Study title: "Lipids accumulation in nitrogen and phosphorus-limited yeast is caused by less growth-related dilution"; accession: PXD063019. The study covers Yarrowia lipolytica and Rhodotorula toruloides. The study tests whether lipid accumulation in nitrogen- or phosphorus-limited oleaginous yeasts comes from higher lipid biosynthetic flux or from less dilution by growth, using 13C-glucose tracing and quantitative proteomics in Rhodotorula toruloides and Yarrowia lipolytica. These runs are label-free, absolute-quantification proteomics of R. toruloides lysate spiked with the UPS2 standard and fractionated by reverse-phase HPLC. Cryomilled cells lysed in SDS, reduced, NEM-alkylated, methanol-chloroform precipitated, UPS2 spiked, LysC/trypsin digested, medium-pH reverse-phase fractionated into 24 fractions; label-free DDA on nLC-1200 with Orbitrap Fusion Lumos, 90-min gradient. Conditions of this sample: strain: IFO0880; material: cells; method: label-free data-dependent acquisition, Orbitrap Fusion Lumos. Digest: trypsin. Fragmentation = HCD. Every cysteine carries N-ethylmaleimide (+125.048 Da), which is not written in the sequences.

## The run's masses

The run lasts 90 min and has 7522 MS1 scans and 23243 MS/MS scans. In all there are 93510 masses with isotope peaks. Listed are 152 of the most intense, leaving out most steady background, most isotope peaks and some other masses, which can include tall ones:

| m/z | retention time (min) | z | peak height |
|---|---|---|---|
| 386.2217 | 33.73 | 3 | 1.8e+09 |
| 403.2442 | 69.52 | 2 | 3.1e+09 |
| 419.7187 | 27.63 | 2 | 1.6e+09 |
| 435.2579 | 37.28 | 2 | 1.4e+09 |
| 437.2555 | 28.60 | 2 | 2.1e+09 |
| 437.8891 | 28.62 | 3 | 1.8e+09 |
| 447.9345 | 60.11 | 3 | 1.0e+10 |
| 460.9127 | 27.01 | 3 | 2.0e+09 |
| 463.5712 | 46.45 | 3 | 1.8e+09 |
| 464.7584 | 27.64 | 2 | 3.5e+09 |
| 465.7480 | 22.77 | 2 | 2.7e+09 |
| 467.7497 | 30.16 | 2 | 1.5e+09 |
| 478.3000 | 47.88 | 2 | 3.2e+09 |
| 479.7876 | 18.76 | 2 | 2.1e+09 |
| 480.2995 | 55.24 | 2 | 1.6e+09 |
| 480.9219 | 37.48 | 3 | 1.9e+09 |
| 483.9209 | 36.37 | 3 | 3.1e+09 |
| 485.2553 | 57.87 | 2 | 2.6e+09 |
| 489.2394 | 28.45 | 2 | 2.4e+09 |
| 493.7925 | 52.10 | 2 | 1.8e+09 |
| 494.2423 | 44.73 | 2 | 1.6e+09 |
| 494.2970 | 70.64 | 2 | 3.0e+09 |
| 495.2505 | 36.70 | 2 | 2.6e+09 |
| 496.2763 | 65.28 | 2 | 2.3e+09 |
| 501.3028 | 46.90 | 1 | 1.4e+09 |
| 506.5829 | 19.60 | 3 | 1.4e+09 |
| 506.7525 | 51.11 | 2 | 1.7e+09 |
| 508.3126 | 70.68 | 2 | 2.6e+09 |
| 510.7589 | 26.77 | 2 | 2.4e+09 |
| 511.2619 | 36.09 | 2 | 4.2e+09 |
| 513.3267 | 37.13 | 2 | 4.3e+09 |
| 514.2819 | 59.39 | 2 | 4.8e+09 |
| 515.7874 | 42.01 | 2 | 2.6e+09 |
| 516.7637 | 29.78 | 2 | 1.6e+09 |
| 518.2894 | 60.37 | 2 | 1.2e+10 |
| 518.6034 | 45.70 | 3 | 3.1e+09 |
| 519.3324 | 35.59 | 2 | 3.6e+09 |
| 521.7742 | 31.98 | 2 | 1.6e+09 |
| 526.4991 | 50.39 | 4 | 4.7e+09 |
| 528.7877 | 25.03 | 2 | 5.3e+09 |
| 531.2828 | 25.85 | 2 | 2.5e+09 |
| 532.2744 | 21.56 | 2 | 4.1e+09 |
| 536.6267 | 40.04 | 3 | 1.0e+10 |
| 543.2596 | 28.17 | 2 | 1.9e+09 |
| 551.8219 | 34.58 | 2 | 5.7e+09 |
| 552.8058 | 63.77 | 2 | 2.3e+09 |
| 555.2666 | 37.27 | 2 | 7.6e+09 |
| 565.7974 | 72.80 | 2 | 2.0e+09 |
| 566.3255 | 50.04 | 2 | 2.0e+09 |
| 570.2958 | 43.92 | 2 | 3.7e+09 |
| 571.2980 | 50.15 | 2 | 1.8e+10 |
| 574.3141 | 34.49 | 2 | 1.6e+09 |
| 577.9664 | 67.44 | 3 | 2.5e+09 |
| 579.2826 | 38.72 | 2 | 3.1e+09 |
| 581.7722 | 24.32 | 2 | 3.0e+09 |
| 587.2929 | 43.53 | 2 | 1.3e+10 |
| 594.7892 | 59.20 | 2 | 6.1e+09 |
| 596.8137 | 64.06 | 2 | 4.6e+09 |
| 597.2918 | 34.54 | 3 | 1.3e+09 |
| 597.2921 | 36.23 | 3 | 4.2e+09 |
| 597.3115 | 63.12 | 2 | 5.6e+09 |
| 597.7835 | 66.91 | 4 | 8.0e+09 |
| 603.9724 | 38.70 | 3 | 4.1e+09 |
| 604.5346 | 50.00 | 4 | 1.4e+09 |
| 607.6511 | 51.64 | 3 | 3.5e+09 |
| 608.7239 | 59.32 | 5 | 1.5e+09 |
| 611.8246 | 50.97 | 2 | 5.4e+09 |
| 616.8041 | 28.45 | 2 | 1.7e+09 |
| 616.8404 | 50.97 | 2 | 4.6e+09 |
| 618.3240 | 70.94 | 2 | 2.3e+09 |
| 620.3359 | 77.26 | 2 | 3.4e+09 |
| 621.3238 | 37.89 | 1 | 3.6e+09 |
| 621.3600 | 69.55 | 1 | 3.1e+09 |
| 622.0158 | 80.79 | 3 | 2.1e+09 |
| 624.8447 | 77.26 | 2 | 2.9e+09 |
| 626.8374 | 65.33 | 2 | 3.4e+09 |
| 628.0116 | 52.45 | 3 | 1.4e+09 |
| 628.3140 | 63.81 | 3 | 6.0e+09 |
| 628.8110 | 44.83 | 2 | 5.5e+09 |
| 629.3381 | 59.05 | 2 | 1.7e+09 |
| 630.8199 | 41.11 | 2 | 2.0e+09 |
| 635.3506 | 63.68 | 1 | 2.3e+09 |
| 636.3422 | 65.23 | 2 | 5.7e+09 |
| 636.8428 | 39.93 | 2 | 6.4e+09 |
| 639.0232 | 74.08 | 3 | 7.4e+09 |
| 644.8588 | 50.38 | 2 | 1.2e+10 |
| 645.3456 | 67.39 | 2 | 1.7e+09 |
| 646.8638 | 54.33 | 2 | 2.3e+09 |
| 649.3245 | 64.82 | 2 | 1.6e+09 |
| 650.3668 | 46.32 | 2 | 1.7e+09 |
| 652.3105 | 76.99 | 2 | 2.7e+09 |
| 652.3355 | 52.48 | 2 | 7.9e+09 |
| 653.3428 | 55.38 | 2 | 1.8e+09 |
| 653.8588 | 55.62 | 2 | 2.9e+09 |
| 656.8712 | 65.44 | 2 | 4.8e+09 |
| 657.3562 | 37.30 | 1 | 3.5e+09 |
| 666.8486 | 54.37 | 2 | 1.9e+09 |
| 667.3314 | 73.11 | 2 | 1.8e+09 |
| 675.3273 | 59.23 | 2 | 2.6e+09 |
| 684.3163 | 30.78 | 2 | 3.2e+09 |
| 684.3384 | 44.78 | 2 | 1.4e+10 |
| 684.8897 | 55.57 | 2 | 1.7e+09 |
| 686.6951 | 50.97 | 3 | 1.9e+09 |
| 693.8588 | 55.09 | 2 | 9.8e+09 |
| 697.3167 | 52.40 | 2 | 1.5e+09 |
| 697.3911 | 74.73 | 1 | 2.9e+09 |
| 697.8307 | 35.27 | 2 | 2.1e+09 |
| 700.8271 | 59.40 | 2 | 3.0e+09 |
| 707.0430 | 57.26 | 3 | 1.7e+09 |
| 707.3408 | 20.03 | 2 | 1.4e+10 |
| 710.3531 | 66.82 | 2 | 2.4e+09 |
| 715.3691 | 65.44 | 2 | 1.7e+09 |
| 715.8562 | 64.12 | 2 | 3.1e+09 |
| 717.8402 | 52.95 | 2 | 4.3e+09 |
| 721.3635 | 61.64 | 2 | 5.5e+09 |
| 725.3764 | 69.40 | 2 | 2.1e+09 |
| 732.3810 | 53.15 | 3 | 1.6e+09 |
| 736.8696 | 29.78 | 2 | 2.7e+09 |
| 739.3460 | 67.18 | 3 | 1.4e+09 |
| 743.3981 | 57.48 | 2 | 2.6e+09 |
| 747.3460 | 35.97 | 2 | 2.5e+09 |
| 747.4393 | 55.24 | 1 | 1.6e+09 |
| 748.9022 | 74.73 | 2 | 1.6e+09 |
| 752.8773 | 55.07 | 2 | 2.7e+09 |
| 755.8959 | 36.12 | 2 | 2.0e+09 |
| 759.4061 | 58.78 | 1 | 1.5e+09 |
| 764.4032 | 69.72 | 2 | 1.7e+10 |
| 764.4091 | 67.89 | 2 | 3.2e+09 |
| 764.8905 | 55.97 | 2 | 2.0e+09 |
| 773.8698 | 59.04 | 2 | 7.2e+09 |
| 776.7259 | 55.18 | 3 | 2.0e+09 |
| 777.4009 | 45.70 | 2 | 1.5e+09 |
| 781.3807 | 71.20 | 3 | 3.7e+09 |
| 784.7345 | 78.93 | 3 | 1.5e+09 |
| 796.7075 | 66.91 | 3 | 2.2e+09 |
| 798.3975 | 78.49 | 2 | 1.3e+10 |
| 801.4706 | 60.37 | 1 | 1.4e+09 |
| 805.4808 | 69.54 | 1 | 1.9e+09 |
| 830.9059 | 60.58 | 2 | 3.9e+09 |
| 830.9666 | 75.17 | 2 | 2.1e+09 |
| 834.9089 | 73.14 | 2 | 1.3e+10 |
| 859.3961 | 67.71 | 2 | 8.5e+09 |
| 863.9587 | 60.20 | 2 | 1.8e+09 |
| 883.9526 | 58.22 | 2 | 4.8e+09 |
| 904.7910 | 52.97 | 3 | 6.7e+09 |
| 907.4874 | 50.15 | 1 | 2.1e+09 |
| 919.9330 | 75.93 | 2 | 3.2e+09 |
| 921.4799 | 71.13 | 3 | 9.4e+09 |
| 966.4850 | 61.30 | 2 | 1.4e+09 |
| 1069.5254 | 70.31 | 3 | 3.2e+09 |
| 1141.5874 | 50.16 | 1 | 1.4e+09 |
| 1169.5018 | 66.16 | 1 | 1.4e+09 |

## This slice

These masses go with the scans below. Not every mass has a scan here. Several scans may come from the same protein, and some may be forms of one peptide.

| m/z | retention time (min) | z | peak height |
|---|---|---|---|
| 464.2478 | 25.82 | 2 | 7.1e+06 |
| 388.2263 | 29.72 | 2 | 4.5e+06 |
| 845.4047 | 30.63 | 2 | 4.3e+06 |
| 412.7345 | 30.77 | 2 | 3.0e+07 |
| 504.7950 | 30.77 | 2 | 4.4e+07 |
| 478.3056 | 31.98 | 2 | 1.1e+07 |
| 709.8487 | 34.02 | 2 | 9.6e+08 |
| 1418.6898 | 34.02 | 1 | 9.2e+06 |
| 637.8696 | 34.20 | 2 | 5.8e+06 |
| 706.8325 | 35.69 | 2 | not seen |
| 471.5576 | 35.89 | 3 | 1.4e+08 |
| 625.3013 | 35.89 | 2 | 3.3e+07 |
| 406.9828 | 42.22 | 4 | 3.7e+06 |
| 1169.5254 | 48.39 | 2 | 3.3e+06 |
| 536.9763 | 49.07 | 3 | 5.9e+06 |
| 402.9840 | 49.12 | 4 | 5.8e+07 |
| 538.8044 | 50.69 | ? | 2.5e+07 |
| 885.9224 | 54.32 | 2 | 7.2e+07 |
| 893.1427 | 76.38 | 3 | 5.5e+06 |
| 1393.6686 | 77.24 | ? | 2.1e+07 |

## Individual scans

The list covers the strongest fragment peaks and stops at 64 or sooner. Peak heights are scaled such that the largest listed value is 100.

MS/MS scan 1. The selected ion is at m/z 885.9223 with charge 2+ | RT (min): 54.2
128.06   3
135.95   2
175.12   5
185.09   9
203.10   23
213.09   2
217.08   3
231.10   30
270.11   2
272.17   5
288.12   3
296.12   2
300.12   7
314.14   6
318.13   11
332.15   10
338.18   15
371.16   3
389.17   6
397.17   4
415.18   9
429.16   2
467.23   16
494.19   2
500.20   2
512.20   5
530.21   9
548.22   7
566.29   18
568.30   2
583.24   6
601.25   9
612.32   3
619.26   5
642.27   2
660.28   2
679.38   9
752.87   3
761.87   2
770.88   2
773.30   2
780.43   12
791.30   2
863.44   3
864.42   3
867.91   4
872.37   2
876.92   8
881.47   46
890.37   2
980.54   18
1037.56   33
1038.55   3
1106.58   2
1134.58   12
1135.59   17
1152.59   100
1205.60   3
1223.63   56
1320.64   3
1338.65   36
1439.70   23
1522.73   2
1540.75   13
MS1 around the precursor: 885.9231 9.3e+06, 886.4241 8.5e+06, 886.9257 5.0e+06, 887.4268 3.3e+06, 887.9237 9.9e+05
Annotation: y1 +R = 175.12, y2 +Y = 338.18, y3 +E = 467.23, y4 +V = 566.29, y5 +I = 679.38, y6 +T = 780.43, y7 +T = 881.47, y8 +V = 980.54, y9 +G = 1037.56, y10 +N[Deamidated] = 1152.59, y11 +A = 1223.63, y11^2 = 612.32, y12 +D = 1338.65, y13 +T = 1439.70, y14 +T = 1540.75, y14^2 = 770.88, b2 +TE = 231.10, b3 +T = 332.15, b5 +TD = 548.22, b6 +A = 619.26, b8 +N[Deamidated]G = 791.30, b9 +V = 890.37, y10-H2O = 1134.58, y12-H2O = 1320.64, y14-H2O = 1522.73, y14-H2O^2 = 761.87, b2-H2O = 213.09, b3-H2O = 314.14, b4-H2O = 415.18, b5-H2O = 530.21, b6-H2O = 601.25, b8-H2O = 773.30, b9-H2O = 872.37, a2 = 203.10, p-H2O^2 = 876.92, int TD = 217.08, int TDA-H2O = 270.11, int TDA = 288.12, int TTD-H2O = 300.12, int TTD = 318.13, int TTDA = 389.17
Ranking:
  TETTDAN[Deamidated]GVTTIVEYR, 99%
From: Eukaryotic translation initiation factor 3 subunit G (TIF35, A0A061ADG0)

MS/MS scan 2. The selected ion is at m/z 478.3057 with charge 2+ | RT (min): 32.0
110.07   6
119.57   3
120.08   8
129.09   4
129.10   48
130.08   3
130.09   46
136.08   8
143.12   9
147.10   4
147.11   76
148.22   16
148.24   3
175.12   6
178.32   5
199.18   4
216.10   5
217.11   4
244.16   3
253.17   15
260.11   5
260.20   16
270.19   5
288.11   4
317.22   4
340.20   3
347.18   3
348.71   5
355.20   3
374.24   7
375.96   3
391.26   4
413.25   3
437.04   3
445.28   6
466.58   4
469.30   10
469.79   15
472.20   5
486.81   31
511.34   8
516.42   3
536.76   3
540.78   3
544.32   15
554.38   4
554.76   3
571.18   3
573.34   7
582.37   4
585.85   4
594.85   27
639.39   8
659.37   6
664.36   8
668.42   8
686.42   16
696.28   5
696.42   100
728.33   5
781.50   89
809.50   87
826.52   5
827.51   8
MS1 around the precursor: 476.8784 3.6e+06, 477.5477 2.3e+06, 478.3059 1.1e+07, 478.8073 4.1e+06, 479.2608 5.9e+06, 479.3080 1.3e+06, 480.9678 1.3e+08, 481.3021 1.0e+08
Annotation: y1 +K = 147.11, y2 +I = 260.20, y3 +G = 317.22, y4 +G = 374.24, y5 +A = 445.28, y6 +Q = 573.34, y7 +I = 686.42, b2 +LR = 270.19, b4 +IQ = 511.34, b5 +A = 582.37, b6 +G = 639.39, b7 +G = 696.42, b7^2 = 348.71, b8 +I = 809.50, y1-H2O = 129.10, y1-NH3 = 130.09, y8-NH3^2 = 413.25, b2-NH3 = 253.17, b7-NH3^2 = 340.20, a5 = 554.38, a7 = 668.42, a8 = 781.50, p-H2O^2 = 469.30, p-NH3^2 = 469.79
Ranking:
  LRIQAGGIK, 99%
From: Eukaryotic translation initiation factor 3 subunit G (TIF35, A0A061ADG0)

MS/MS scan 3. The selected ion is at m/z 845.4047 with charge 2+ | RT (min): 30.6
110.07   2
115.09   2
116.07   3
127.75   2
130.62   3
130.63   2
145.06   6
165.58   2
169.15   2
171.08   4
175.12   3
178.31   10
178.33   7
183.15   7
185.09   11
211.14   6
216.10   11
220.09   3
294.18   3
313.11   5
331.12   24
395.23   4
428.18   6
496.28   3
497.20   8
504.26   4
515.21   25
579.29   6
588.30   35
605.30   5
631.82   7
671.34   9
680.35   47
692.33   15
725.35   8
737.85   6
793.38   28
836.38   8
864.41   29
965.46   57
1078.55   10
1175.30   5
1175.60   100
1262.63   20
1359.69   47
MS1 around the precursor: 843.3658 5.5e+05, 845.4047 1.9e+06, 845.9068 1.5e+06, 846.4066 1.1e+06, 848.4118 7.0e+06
Annotation: y1 +R = 175.12, y4 +NSQ = 504.26, y5 +T = 605.30, y6 +S = 692.33, y7 +T = 793.38, y8 +A = 864.41, y9 +T = 965.46, y10 +I = 1078.55, y11 +P = 1175.60, y11^2 = 588.30, y12 +S = 1262.63, y12^2 = 631.82, y13 +P = 1359.69, y13^2 = 680.35, y14^2 +D = 737.85, b2 +SG = 145.06, b3 +A = 216.10, b4 +D = 331.12, b5 +P = 428.18, b6 +S = 515.21, b8 +PI = 725.35, y11-H2O^2 = 579.29, y13-H2O^2 = 671.34, b4-H2O = 313.11, b6-H2O = 497.20, int PI-CO = 183.15, int PS = 185.09, int PI = 211.14, int PSPI = 395.23, int PSPIT = 496.28
Ranking:
  SGADPSPITATSTNSQR, 99%
From: BY PROTMAP: gi|647403442|emb|CDR49556.1| RHTO0S28e00342g1_1 [Rhodosporidium toruloides] (FGENESH: predicted gene_5.247, A0A0K3CI09)

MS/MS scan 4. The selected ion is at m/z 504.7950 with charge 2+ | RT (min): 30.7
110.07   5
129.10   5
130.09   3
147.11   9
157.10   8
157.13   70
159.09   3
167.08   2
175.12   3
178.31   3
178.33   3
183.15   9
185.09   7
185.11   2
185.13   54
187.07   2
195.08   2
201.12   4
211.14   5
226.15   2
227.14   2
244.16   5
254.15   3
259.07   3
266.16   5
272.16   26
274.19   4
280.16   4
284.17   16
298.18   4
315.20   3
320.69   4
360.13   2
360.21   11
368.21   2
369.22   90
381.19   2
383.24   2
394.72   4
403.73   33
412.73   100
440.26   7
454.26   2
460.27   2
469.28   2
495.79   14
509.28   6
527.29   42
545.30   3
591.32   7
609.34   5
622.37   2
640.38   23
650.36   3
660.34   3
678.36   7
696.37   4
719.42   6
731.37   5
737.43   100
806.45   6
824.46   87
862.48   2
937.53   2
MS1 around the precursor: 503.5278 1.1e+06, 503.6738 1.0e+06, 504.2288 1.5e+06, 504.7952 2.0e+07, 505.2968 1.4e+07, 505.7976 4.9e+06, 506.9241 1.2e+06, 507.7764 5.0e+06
Annotation: y1 +K = 147.11, y2 +H = 284.17, y3 +V = 383.24, y4 +G = 440.26, y5 +S = 527.29, y6 +I = 640.38, y6^2 = 320.69, y7 +P = 737.43, y8 +S = 824.46, y8^2 = 412.73, y9 +L = 937.53, y9^2 = 469.28, b2 +AL = 185.13, b3 +S = 272.16, b4 +P = 369.22, b9 = 862.48, y1-H2O = 129.10, y1-NH3 = 130.09, y2-H2O = 266.16, y5-H2O = 509.28, y6-H2O = 622.37, y7-H2O = 719.42, y7-H2O^2 = 360.21, y8-H2O = 806.45, y8-H2O^2 = 403.73, y9-H2O^2 = 460.27, b3-H2O = 254.15, a2 = 157.13, a3 = 244.16, p-H2O^2 = 495.79, int GV = 157.10, int SP-H2O = 167.08, int PI-CO = 183.15, int SP = 185.09, int LS = 201.12, int PI = 211.14, int LSP-H2O = 280.16, int LSP = 298.18, int SGVH = 381.19, int PISGV = 454.26, int PISGVH = 591.32, imm H = 110.07
Ranking:
  ALSPISGVHK, 99%
From: Saccharopine dehydrogenase NADP binding domain-containing protein (FGENESH: predicted gene_9.234, A0A0K3CK17)

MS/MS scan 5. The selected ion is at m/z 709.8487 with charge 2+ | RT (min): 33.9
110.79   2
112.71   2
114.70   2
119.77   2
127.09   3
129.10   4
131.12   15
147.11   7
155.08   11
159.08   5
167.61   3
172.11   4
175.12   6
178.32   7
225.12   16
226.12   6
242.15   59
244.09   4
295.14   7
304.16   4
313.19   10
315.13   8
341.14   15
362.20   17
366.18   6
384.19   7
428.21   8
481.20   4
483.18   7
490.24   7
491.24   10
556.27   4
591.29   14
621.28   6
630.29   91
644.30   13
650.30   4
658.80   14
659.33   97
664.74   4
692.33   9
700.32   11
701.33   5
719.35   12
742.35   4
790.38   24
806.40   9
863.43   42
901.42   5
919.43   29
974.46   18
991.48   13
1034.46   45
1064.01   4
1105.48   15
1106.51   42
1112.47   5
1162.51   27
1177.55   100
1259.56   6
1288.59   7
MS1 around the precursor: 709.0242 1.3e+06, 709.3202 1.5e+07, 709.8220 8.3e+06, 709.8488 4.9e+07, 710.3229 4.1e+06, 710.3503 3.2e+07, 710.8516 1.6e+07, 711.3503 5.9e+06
Annotation: y1 +K = 147.11, y3 +SQ = 362.20, y4 +E = 491.24, y6 +PA = 659.33, y7 +F = 806.40, y8 +G = 863.43, y9 +Q = 991.48, y10 +D = 1106.51, y11 +A = 1177.55, b2 +IQ = 242.15, b3 +A = 313.19, b4 +D = 428.21, b5 +Q = 556.27, y1-H2O = 129.10, y9-NH3 = 974.46, y12-H2O^2 = 644.30, b2-NH3 = 225.12, b7-H2O = 742.35, p-NH3^2 = 701.33, int DQ = 244.09, int QAD = 315.13
Ranking:
  IQADQGFPAESQK, 99%
From: UV excision repair protein RAD23 (FGENESH: predicted gene_2.59, A0A0K3C5Q2)
Apparently also in the isolation window: TGPGADEAQTWER (2+), giving b2 = 159.08, y1 = 175.12, y2 = 304.16, b5 = 384.19, y3 = 490.24, y4 = 591.29, y6 = 790.38, y7 = 919.43, y8 = 1034.46, y9 = 1105.48, y10 = 1162.51, y11 = 1259.56

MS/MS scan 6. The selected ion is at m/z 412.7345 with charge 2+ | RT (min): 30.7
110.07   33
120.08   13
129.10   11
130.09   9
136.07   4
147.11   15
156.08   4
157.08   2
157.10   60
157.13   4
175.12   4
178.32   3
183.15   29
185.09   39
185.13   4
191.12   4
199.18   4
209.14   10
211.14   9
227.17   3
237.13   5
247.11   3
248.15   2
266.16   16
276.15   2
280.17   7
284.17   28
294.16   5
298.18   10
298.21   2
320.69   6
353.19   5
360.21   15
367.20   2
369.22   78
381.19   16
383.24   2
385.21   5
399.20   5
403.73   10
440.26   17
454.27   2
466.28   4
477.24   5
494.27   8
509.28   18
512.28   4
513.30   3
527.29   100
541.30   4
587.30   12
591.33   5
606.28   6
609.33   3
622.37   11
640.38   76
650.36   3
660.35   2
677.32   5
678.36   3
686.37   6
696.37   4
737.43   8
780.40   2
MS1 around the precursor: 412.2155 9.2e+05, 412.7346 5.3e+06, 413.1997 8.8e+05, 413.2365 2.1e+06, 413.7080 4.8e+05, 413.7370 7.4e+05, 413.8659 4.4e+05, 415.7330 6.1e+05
Compared with scan 4, the neutral mass is about 184.12 Da lighter. The two peak together, so the shorter may have broken off the longer in the ion source. The peaks in common include that scan's y1, y2, y3, y4, y5, y6, y6^2 and y7. Shifted by that mass: scan 4's b4 to 185.09 (b2 here), b9 to 678.36 (b7 here).
Annotation: y1 +K = 147.11, y2 +H = 284.17, y3 +V = 383.24, y4 +G = 440.26, y5 +S = 527.29, y6 +I = 640.38, y6^2 = 320.69, y7 +P = 737.43, y7^2 = 369.22, b2 +SP = 185.09, b3 +I = 298.18, b4 +S = 385.21, b6 +GV = 541.30, b7 +H = 678.36, y1-H2O = 129.10, y1-NH3 = 130.09, y2-H2O = 266.16, y5-H2O = 509.28, y6-H2O = 622.37, y7-H2O^2 = 360.21, b3-H2O = 280.17, b4-H2O = 367.20, b7-H2O = 660.35, a2 = 157.10, a6 = 513.30, a7 = 650.36, p-H2O^2 = 403.73, int PI-CO = 183.15, int VH-CO = 209.14, int PI = 211.14, int VH = 237.13, int GVH = 294.16, int SGVH = 381.19, int PISGV = 454.27, int PISGVH = 591.33, imm H = 110.07
Ranking:
  SPISGVHK, 99%
From: Saccharopine dehydrogenase NADP binding domain-containing protein (FGENESH: predicted gene_9.234, A0A0K3CK17)

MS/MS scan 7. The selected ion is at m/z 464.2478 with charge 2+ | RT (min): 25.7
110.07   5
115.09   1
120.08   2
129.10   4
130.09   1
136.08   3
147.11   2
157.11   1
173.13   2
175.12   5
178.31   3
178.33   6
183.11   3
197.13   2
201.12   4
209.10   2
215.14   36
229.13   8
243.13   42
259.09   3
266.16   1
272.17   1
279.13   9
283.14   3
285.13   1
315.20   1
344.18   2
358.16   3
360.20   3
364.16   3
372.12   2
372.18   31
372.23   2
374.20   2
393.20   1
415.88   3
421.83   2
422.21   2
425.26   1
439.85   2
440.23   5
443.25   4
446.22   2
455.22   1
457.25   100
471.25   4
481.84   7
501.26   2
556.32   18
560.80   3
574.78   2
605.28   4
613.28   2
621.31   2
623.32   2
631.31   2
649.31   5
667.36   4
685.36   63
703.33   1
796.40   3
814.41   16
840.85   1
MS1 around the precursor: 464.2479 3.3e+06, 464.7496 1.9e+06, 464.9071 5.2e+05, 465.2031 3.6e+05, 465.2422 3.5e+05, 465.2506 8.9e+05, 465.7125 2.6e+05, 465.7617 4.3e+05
Annotation: y1 +R = 175.12, y4 +GGA = 360.20, y5 +P = 457.25, y5^2 = 229.13, y6 +V = 556.32, y7 +E = 685.36, y8 +E = 814.41, b2 +LE = 243.13, b3 +E = 372.18, b4 +V = 471.25, y1-H2O = 157.11, y5-NH3 = 440.23, y7-H2O = 667.36, y8-H2O = 796.40, a2 = 215.14, a3 = 344.18, a4 = 443.25, int VP = 197.13, int EE = 259.09, int PGGA = 283.14, int EEV = 358.16, int EEVP = 455.22
Ranking:
  LEEVPGGAR, 99%
From: BY PROTMAP: gi|472581879|gb|EMS19594.1| checkpoint serine/threonine-protein kinase [Rhodosporidium toruloides NP11] gi|647402867|emb|CDR49069.1| RHTO0S22e02476g1_1 [Rhodosporidium toruloides] (FGENESH: predicted gene_15.116, A0A0K3CMT0)

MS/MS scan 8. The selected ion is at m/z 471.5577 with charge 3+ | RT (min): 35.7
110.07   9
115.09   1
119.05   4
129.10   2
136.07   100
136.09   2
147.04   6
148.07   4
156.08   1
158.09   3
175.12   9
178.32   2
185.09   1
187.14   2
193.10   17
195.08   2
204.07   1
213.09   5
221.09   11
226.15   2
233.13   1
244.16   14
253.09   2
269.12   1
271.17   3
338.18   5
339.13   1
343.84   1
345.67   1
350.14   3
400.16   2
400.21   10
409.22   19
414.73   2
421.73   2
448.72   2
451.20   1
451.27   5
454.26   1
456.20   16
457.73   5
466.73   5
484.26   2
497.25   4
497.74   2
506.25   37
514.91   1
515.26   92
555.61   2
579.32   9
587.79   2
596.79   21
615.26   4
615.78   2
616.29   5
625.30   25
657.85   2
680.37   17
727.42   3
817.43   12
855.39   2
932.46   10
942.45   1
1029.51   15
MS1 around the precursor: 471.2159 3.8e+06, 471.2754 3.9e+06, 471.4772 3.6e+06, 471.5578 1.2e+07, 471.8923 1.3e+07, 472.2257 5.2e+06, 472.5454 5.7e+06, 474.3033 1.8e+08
Annotation: y1 +R = 175.12, y2 +Y = 338.18, y3 +L = 451.27, y4 +Q = 579.32, y5 +T = 680.37, y6 +H = 817.43, y6^2 = 409.22, y7 +D = 932.46, y7^2 = 466.73, y8 +P = 1029.51, y8^2 = 515.26, y8^3 = 343.84, y9^2 +Y = 596.79, y10^2 +G = 625.30, b2 +YG = 221.09, y1-NH3 = 158.09, y6-H2O^2 = 400.21, y7-H2O^2 = 457.73, y8-H2O^2 = 506.25, y9-H2O^2 = 587.79, y10-H2O^2 = 616.29, a2 = 193.10, int PD-CO = 185.09, int PD = 213.09, int DH = 253.09, int PDH = 350.14, imm H = 110.07, imm Y = 136.07
Ranking:
  YGYPDHTQLYR, 99%
From: Uncharacterized protein (AAT19DRAFT_14609, A0A2T0A8M1)

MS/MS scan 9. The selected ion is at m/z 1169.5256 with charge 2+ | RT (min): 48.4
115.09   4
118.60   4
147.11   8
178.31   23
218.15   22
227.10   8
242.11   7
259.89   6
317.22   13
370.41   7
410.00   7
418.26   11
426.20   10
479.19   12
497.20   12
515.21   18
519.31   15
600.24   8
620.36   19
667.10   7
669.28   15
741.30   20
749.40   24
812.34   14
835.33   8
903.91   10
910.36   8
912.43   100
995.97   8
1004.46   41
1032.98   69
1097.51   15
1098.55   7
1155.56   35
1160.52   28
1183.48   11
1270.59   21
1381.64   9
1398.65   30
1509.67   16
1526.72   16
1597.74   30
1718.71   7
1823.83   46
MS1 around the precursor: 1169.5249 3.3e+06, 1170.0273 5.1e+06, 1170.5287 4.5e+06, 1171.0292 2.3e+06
Annotation: y1 +K = 147.11, y2 +A = 218.15, y3 +V = 317.22, y4 +T = 418.26, y5 +T = 519.31, y6 +T = 620.36, y7 +E = 749.40, y9 +WY = 1098.55, y10 +G = 1155.56, y11 +N[Deamidated] = 1270.59, y12 +Q = 1398.65, y13 +Q = 1526.72, y14 +A = 1597.74, y16 +PE = 1823.83, y16^2 = 912.43, y18^2 +PS = 1004.46, y19^2 +G = 1032.98, y20^2 +E = 1097.51, b6 = 515.21, b8 +PE = 741.30, b9 +A = 812.34, b12 +QQN[Deamidated] = 1183.48, b16 = 1718.71, y12-NH3 = 1381.64, y13-NH3 = 1509.67, y16-NH3^2 = 903.91, y18-NH3^2 = 995.97, b6-H2O = 497.20, p-H2O^2 = 1160.52, int GPS = 242.11, int PEAQ = 426.20, int WYE = 479.19, int PEAQQN[Deamidated] = 669.28
Ranking:
  SGEGPSPEAQQN[Deamidated]GWYETTTVAK, 99%
From: Saccharopine dehydrogenase NADP binding domain-containing protein (FGENESH: predicted gene_9.234, A0A0K3CK17)

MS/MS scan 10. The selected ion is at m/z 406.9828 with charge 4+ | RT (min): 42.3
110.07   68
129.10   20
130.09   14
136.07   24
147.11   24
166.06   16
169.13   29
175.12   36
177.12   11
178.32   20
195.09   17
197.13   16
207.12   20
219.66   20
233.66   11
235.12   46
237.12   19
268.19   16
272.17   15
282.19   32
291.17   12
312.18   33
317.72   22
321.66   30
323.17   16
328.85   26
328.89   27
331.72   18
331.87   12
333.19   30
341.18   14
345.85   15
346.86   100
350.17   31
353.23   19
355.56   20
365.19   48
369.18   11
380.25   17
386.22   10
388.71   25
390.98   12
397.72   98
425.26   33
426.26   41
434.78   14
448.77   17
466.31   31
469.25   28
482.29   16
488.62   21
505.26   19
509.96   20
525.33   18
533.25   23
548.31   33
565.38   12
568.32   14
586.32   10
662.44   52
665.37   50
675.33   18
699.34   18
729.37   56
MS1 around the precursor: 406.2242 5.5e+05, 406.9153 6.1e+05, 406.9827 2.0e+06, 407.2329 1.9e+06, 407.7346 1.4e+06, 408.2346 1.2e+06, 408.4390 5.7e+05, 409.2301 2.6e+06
Annotation: y1 +R = 175.12, y2 +P = 272.17, y3 +N = 386.22, y4 +M[Oxidation] = 533.25, y6 +PV = 729.37, y6^2 = 365.19, y13^3 = 509.96, b2 +PV = 197.13, b3 +R = 353.23, b3^2 = 177.12, b4 +I = 466.31, b4^2 = 233.66, b5^2 +P = 282.19, b6 +V = 662.44, b6^2 = 331.72, b7^2 +P = 380.25, b8^2 +H = 448.77, b9^3 +P = 331.87, y4-CH4SO = 469.25, y5-CH4SO = 568.32, y6-CH4SO = 665.37, y6-CH4SO^2 = 333.19, a2 = 169.13, p-CH4SO^4 = 390.98, imm H = 110.07
Ranking:
  PVRIPVPHPVM[Oxidation]NPR, 99%
From: BY PROTMAP: gi|472585733|gb|EMS23284.1| ribosomal protein L1 superfamily protein [Rhodosporidium toruloides NP11] gi|647400578|emb|CDR46175.1| RHTO0S12e01244g1_1 [Rhodosporidium toruloides] (FGENESH: predicted gene_14.206, A0A0K3CQR5)

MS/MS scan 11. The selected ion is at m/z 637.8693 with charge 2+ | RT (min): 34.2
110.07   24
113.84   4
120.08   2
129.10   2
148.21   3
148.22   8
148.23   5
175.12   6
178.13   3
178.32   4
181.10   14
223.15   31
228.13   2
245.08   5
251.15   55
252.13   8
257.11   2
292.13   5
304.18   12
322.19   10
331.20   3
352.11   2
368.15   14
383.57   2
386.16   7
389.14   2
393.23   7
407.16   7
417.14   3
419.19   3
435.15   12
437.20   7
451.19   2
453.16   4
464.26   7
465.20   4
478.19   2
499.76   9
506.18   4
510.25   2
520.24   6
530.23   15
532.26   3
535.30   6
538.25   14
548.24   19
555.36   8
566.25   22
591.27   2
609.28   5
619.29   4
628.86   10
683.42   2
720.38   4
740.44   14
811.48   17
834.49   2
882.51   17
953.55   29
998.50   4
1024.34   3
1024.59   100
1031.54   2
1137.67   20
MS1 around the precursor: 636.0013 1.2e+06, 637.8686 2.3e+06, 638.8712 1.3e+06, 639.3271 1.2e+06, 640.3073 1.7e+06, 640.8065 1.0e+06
Annotation: y1 +R = 175.12, y5 = 555.36, y6 +Q = 683.42, y7 +G = 740.44, y8 +A = 811.48, y9 +A = 882.51, y10 +A = 953.55, y11 +A = 1024.59, y12 +L = 1137.67, b2 +HL = 251.15, b3 +A = 322.19, b4 +A = 393.23, b5 +A = 464.26, b6 +A = 535.30, b8 +GQ = 720.38, b3-H2O = 304.18, a2 = 223.15, p-H2O^2 = 628.86, imm H = 110.07
Ranking:
  HLAAAAGQPALVR, 99%
From: VLRF1 domain-containing protein (FGENESH: predicted gene_16.80, A0A0K3CQB2)

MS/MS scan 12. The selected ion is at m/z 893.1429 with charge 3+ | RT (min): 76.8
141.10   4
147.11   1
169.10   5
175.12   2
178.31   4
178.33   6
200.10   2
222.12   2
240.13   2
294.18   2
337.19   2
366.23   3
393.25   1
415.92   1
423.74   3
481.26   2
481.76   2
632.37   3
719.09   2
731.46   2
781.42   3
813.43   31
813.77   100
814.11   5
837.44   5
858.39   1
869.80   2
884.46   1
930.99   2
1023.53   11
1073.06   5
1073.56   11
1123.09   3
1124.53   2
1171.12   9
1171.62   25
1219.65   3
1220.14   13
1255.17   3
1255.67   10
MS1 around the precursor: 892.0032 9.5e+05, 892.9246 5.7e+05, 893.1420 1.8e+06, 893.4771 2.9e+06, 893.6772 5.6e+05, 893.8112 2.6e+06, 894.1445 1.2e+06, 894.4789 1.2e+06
Annotation: y1 +R = 175.12, y6 = 731.46, y6^2 = 366.23, y7^2 +D = 423.74, y8^2 +D = 481.26, y19^2 = 1023.53, y20^2 +V = 1073.06, y22^2 +PV = 1171.12, y23^2 +P = 1219.65, y23^3 = 813.43, y24^2 +A = 1255.17, b2 +AP = 169.10, b3 +A = 240.13, b4 +P = 337.19, b7 +PVV = 632.37, b3-H2O = 222.12, a2 = 141.10, int PPV = 294.18, int PPVV = 393.25, y8^2 M+1 = 481.76, y20^2 M+1 = 1073.56
Ranking:
  APAPPVVGEGNSSLVIIDDDVSTLRR, 90%
From: BY PROTMAP: gi|647403442|emb|CDR49556.1| RHTO0S28e00342g1_1 [Rhodosporidium toruloides] (FGENESH: predicted gene_5.247, A0A0K3CI09)

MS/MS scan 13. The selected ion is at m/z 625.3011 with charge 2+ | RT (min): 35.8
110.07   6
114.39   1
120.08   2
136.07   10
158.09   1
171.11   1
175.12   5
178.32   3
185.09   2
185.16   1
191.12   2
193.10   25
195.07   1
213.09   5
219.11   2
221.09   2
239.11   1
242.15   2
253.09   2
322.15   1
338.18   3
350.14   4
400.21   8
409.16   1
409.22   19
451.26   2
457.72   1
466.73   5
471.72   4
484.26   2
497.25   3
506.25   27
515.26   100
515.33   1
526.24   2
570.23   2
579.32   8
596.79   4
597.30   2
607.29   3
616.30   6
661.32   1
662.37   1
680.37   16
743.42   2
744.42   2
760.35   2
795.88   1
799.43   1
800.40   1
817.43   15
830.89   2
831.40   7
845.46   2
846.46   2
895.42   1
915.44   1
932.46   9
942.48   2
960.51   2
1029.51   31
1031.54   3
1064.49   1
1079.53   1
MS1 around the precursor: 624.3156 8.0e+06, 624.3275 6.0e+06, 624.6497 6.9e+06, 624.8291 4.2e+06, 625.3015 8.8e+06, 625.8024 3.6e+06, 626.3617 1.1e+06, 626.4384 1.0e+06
Compared with scan 8, this peptide measures about 163.06 Da lighter. The two peak together, so the shorter may have broken off the longer in the ion source. Recurring here: scan 8's y5, y6, y6^2, y7, y7^2, y8, y8^2 and y9^2.
Annotation: y1 +R = 175.12, y2 +Y = 338.18, y3 +L = 451.26, y4 +Q = 579.32, y5 +T = 680.37, y6 +H = 817.43, y6^2 = 409.22, y7 +D = 932.46, y7^2 = 466.73, y8 +P = 1029.51, y8^2 = 515.26, y9^2 +Y = 596.79, b2 +GY = 221.09, b5 +PDH = 570.23, y1-NH3 = 158.09, y5-H2O = 662.37, y6-NH3 = 800.40, y6-H2O^2 = 400.21, y7-H2O^2 = 457.72, y8-H2O^2 = 506.25, a2 = 193.10, p-H2O^2 = 616.30, int PD-CO = 185.09, int PD = 213.09, int HT = 239.11, int QL = 242.15, int DH = 253.09, int PDH = 350.14, imm H = 110.07, imm Y = 136.07
Ranking:
  GYPDHTQLYR, 99%
From: Uncharacterized protein (AAT19DRAFT_14609, A0A2T0A8M1)

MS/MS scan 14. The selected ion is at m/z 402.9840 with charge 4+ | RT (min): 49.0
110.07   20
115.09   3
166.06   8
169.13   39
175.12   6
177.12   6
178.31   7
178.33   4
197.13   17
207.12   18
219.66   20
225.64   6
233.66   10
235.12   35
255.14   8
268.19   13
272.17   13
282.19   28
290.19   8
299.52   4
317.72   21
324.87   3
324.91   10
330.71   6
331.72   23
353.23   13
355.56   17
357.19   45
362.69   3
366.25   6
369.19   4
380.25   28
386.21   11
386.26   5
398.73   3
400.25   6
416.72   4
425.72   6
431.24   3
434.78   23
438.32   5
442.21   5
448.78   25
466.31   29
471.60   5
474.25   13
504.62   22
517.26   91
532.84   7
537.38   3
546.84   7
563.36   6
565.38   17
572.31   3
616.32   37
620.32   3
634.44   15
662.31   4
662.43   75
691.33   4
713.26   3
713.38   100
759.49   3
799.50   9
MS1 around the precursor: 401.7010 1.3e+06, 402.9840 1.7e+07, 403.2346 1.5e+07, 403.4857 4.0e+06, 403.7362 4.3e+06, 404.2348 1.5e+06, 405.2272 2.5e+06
Compared with scan 10, the neutral mass is about 16.00 Da lighter. The peaks in common include that scan's b5^2, b6, b6^2, b7^2, b8^2, y1, y2 and y3. Moved by the same mass, divided by the ion's charge: scan 10's y4 to 517.26, y6 to 713.38, y6^2 to 357.19, y13^3 to 504.62.
Annotation: y1 +R = 175.12, y2 +P = 272.17, y3 +N = 386.21, y4 +M = 517.26, y5 +V = 616.32, y6 +P = 713.38, y6^2 = 357.19, y7^2 +H = 425.72, y8^2 +P = 474.25, y10^2 +PV = 572.31, y12^3 +RI = 471.60, y13^3 +V = 504.62, b2 +PV = 197.13, b3 +R = 353.23, b3^2 = 177.12, b4 +I = 466.31, b4^2 = 233.66, b5 +P = 563.36, b5^2 = 282.19, b6 +V = 662.43, b6^2 = 331.72, b7 +P = 759.49, b7^2 = 380.25, b8^2 +H = 448.78, b8^3 = 299.52, b10^2 +PV = 546.84, y2-NH3 = 255.14, y3-NH3 = 369.19, a2 = 169.13, a4 = 438.32, a6 = 634.44, p-NH3^4 = 398.73, int PH-CO = 207.12, int PH = 235.12, int PVPH = 431.24, int PVMN = 442.21, imm H = 110.07
Ranking:
  PVRIPVPHPVMNPR, 99%
From: BY PROTMAP: gi|472585733|gb|EMS23284.1| ribosomal protein L1 superfamily protein [Rhodosporidium toruloides NP11] gi|647400578|emb|CDR46175.1| RHTO0S12e01244g1_1 [Rhodosporidium toruloides] (FGENESH: predicted gene_14.206, A0A0K3CQR5)

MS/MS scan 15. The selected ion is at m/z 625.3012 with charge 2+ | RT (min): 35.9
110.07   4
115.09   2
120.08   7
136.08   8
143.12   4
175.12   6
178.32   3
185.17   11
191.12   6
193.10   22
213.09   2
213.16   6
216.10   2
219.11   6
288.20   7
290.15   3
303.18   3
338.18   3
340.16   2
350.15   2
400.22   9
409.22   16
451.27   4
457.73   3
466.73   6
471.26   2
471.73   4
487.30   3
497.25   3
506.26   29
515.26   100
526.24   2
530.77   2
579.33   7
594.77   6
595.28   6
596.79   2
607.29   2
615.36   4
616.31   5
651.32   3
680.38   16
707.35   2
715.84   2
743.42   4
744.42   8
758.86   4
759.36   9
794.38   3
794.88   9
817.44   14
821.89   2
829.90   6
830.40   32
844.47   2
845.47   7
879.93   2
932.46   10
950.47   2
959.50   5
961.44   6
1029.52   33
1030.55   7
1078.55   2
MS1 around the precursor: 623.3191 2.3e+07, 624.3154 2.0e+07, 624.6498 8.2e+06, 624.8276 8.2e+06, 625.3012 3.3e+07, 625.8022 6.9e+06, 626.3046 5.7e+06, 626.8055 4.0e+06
Same precursor as scan 13 and at about the same time. Shared peaks include that scan's y5, y6, y6^2, y7, y7^2, y8, y8^2 and y9^2.
Annotation: y1 +R = 175.12, y2 +Y = 338.18, y3 +L = 451.27, y4 +Q = 579.33, y5 +T = 680.38, y6 +H = 817.44, y6^2 = 409.22, y7 +D = 932.46, y7^2 = 466.73, y8 +P = 1029.52, y8^2 = 515.26, y9^2 +Y = 596.79, y6-H2O^2 = 400.22, y7-H2O^2 = 457.73, y8-H2O^2 = 506.26, a2 = 193.10, a3 = 290.15, p-H2O^2 = 616.31, int PD = 213.09, int PDH = 350.15, imm H = 110.07, imm Y = 136.08
Ranking:
  GYPDHTQLYR, 99%
From: Uncharacterized protein (AAT19DRAFT_14609, A0A2T0A8M1)

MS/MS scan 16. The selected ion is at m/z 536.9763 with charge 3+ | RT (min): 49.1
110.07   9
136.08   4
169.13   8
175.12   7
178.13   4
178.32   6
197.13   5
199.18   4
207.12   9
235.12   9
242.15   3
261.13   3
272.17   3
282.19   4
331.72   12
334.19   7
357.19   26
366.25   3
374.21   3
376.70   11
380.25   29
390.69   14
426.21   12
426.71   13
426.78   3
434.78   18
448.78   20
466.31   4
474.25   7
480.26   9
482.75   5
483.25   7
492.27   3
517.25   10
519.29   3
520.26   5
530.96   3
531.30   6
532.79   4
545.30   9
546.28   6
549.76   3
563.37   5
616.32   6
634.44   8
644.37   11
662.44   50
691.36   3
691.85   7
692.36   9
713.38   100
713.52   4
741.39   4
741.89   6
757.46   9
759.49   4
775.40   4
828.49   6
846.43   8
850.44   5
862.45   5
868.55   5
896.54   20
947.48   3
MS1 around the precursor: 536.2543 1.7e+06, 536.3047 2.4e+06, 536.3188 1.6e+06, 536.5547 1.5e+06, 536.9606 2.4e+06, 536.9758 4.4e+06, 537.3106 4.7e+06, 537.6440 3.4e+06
Same neutral mass as scan 14, in a different charge state and at about the same time. The peaks in common include scan 14's b7^2, b8^2, y1, y2, y4, y5, y6 and y6^2.
Annotation: y1 +R = 175.12, y2 +P = 272.17, y4 +MN = 517.25, y5 +V = 616.32, y6 +P = 713.38, y6^2 = 357.19, y7 +H = 850.44, b2 +PV = 197.13, b4 +RI = 466.31, b5 +P = 563.37, b5^2 = 282.19, b6 +V = 662.44, b6^2 = 331.72, b7 +P = 759.49, b7^2 = 380.25, b8 +H = 896.54, b8^2 = 448.78, a2 = 169.13, a6 = 634.44, a8 = 868.55, p-NH3^3 = 531.30, int PH-CO = 207.12, int PH = 235.12, int VPH = 334.19, imm H = 110.07
Ranking:
  PVRIPVPHPVMNPR, 99%
From: BY PROTMAP: gi|472585733|gb|EMS23284.1| ribosomal protein L1 superfamily protein [Rhodosporidium toruloides NP11] gi|647400578|emb|CDR46175.1| RHTO0S12e01244g1_1 [Rhodosporidium toruloides] (FGENESH: predicted gene_14.206, A0A0K3CQR5)

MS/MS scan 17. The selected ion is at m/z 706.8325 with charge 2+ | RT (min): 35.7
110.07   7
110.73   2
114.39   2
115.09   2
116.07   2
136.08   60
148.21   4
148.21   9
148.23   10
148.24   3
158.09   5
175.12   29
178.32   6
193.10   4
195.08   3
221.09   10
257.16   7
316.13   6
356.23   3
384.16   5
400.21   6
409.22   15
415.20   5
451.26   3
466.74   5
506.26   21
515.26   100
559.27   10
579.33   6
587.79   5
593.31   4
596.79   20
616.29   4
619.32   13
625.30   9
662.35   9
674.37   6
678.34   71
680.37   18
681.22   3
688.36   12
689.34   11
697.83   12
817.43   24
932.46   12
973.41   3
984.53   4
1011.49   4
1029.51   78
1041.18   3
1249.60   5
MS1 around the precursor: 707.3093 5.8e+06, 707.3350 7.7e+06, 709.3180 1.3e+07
Same neutral mass as scan 8, at another charge and at about the same time. The peaks in common include that scan's y6, y6^2, y7, y7^2, y8, y8^2, y9^2 and y10^2.
Annotation: y1 +R = 175.12, y3 +LY = 451.26, y4 +Q = 579.33, y5 +T = 680.37, y6 +H = 817.43, y6^2 = 409.22, y7 +D = 932.46, y7^2 = 466.74, y8 +P = 1029.51, y8^2 = 515.26, y9^2 +Y = 596.79, y10 +G = 1249.60, y10^2 = 625.30, b2 +YG = 221.09, b3 +Y = 384.16, y1-NH3 = 158.09, y6-H2O^2 = 400.21, y8-H2O^2 = 506.26, y9-H2O^2 = 587.79, a2 = 193.10, p-H2O^2 = 697.83, imm H = 110.07, imm Y = 136.08
Ranking:
  YGYPDHTQLYR, 99%
From: Uncharacterized protein (AAT19DRAFT_14609, A0A2T0A8M1)

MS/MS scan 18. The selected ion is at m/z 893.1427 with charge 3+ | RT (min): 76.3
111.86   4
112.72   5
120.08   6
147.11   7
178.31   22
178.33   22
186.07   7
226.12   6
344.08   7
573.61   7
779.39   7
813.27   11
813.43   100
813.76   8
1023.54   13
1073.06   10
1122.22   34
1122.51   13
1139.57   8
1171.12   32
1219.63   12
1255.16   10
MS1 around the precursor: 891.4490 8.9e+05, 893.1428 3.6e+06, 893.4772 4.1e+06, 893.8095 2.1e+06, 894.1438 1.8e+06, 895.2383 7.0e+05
Same precursor as scan 12 and at about the same time. The peaks in common include that scan's y20^2, y22^2, y23^2, y23^3 and y24^2.
Annotation: y20^2 = 1073.06, y22^2 +PV = 1171.12, y23^2 +P = 1219.63, y23^3 = 813.43, y24^2 +A = 1255.16
Ranking:
  APAPPVVGEGNSSLVIIDDDVSTLRR, 60%
From: BY PROTMAP: gi|647403442|emb|CDR49556.1| RHTO0S28e00342g1_1 [Rhodosporidium toruloides] (FGENESH: predicted gene_5.247, A0A0K3CI09), if the peptide is right

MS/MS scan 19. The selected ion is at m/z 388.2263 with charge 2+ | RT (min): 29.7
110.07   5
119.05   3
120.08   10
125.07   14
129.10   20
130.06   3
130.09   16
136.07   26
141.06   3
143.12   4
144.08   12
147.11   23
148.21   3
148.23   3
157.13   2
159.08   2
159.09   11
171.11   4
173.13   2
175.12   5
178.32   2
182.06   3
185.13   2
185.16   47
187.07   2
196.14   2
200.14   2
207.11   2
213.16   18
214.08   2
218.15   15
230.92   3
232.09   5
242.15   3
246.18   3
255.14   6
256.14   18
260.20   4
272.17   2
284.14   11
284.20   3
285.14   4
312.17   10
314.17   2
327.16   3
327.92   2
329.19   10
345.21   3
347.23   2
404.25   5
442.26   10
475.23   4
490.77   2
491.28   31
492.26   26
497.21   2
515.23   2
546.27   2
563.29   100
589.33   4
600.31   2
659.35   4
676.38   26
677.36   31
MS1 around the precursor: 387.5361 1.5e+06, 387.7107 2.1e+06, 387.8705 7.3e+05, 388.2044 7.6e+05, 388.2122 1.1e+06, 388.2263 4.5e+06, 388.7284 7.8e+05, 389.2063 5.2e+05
Annotation: y1 +R = 175.12, y2 +P = 272.17, y3 +G = 329.19, y4 +Y = 492.26, y5 +A = 563.29, y6 +L = 676.38, b2 +VL = 213.16, b3 +A = 284.20, y2-NH3 = 255.14, y3-NH3 = 312.17, y4-NH3 = 475.23, y5-NH3 = 546.27, y6-NH3 = 659.35, a2 = 185.16, int LA-CO = 157.13, int LA = 185.13, imm Y = 136.07
Ranking:
  VLAYGPR, 99%
From: Saccharopine dehydrogenase NADP binding domain-containing protein (FGENESH: predicted gene_9.234, A0A0K3CK17)

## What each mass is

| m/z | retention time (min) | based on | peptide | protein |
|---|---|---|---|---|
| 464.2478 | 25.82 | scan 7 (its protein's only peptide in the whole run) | LEEVPGGAR | BY PROTMAP: gi|472581879|gb|EMS19594.1| checkpoint serine/threonine-protein kinase [Rhodosporidium toruloides NP11] gi|647402867|emb|CDR49069.1| RHTO0S22e02476g1_1 [Rhodosporidium toruloides] (A0A0K3CMT0) (rests on one peptide) |
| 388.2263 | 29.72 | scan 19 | VLAYGPR | Saccharopine dehydrogenase NADP binding domain-containing protein (A0A0K3CK17) |
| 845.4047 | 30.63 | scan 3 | SGADPSPITATSTNSQR | BY PROTMAP: gi|647403442|emb|CDR49556.1| RHTO0S28e00342g1_1 [Rhodosporidium toruloides] (A0A0K3CI09) |
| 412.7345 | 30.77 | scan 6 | SPISGVHK | Saccharopine dehydrogenase NADP binding domain-containing protein (A0A0K3CK17) |
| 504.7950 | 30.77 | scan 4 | ALSPISGVHK | Saccharopine dehydrogenase NADP binding domain-containing protein (A0A0K3CK17) |
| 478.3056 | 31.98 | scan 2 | LRIQAGGIK | TIF35 |
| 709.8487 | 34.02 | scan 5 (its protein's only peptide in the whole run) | IQADQGFPAESQK | UV excision repair protein RAD23 (A0A0K3C5Q2) (rests on one peptide) |
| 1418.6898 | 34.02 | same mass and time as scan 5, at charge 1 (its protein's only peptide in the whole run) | IQADQGFPAESQK | UV excision repair protein RAD23 (A0A0K3C5Q2) (rests on one peptide) |
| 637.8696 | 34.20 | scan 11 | HLAAAAGQPALVR | VLRF1 domain-containing protein (A0A0K3CQB2) |
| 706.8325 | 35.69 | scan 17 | YGYPDHTQLYR | Uncharacterized protein (A0A2T0A8M1) |
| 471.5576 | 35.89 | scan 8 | YGYPDHTQLYR | Uncharacterized protein (A0A2T0A8M1) |
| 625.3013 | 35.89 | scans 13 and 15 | GYPDHTQLYR | Uncharacterized protein (A0A2T0A8M1) |
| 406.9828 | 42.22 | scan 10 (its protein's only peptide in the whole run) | PVRIPVPHPVM[Oxidation]NPR | BY PROTMAP: gi|472585733|gb|EMS23284.1| ribosomal protein L1 superfamily protein [Rhodosporidium toruloides NP11] gi|647400578|emb|CDR46175.1| RHTO0S12e01244g1_1 [Rhodosporidium toruloides] (A0A0K3CQR5) (rests on one peptide) |
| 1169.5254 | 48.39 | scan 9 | SGEGPSPEAQQN[Deamidated]GWYETTTVAK | Saccharopine dehydrogenase NADP binding domain-containing protein (A0A0K3CK17) |
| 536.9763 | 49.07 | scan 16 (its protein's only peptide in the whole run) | PVRIPVPHPVMNPR | BY PROTMAP: gi|472585733|gb|EMS23284.1| ribosomal protein L1 superfamily protein [Rhodosporidium toruloides NP11] gi|647400578|emb|CDR46175.1| RHTO0S12e01244g1_1 [Rhodosporidium toruloides] (A0A0K3CQR5) (rests on one peptide) |
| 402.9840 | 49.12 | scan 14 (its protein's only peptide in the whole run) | PVRIPVPHPVMNPR | BY PROTMAP: gi|472585733|gb|EMS23284.1| ribosomal protein L1 superfamily protein [Rhodosporidium toruloides NP11] gi|647400578|emb|CDR46175.1| RHTO0S12e01244g1_1 [Rhodosporidium toruloides] (A0A0K3CQR5) (rests on one peptide) |
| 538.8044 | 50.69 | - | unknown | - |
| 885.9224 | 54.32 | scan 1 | TETTDAN[Deamidated]GVTTIVEYR | TIF35 |
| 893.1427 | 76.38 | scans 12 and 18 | APAPPVVGEGNSSLVIIDDDVSTLRR | BY PROTMAP: gi|647403442|emb|CDR49556.1| RHTO0S28e00342g1_1 [Rhodosporidium toruloides] (A0A0K3CI09) |
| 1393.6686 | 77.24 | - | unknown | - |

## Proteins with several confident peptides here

- Scans 1 and 2: 2 peptides of Eukaryotic translation initiation factor 3 subunit G (TIF35, A0A061ADG0). These scans cover residues 20-35 and 94-102 of its 296 residues.
- Scans 3 and 12: 2 peptides of BY PROTMAP: gi|647403442|emb|CDR49556.1| RHTO0S28e00342g1_1 [Rhodosporidium toruloides] (FGENESH: predicted gene_5.247, A0A0K3CI09). These scans cover residues 2-18 and 792-817 of its 1715 residues. Scan 18 may belong here too.
- Scans 4, 6, 9 and 19: 4 peptides of Saccharopine dehydrogenase NADP binding domain-containing protein (FGENESH: predicted gene_9.234, A0A0K3CK17). These scans cover residues 208-217, 264-270 and 316-337 of its 422 residues.
- Scans 8, 13, 15 and 17: 2 peptides of Uncharacterized protein (AAT19DRAFT_14609, A0A2T0A8M1). These scans cover residues 107-117 of its 159 residues.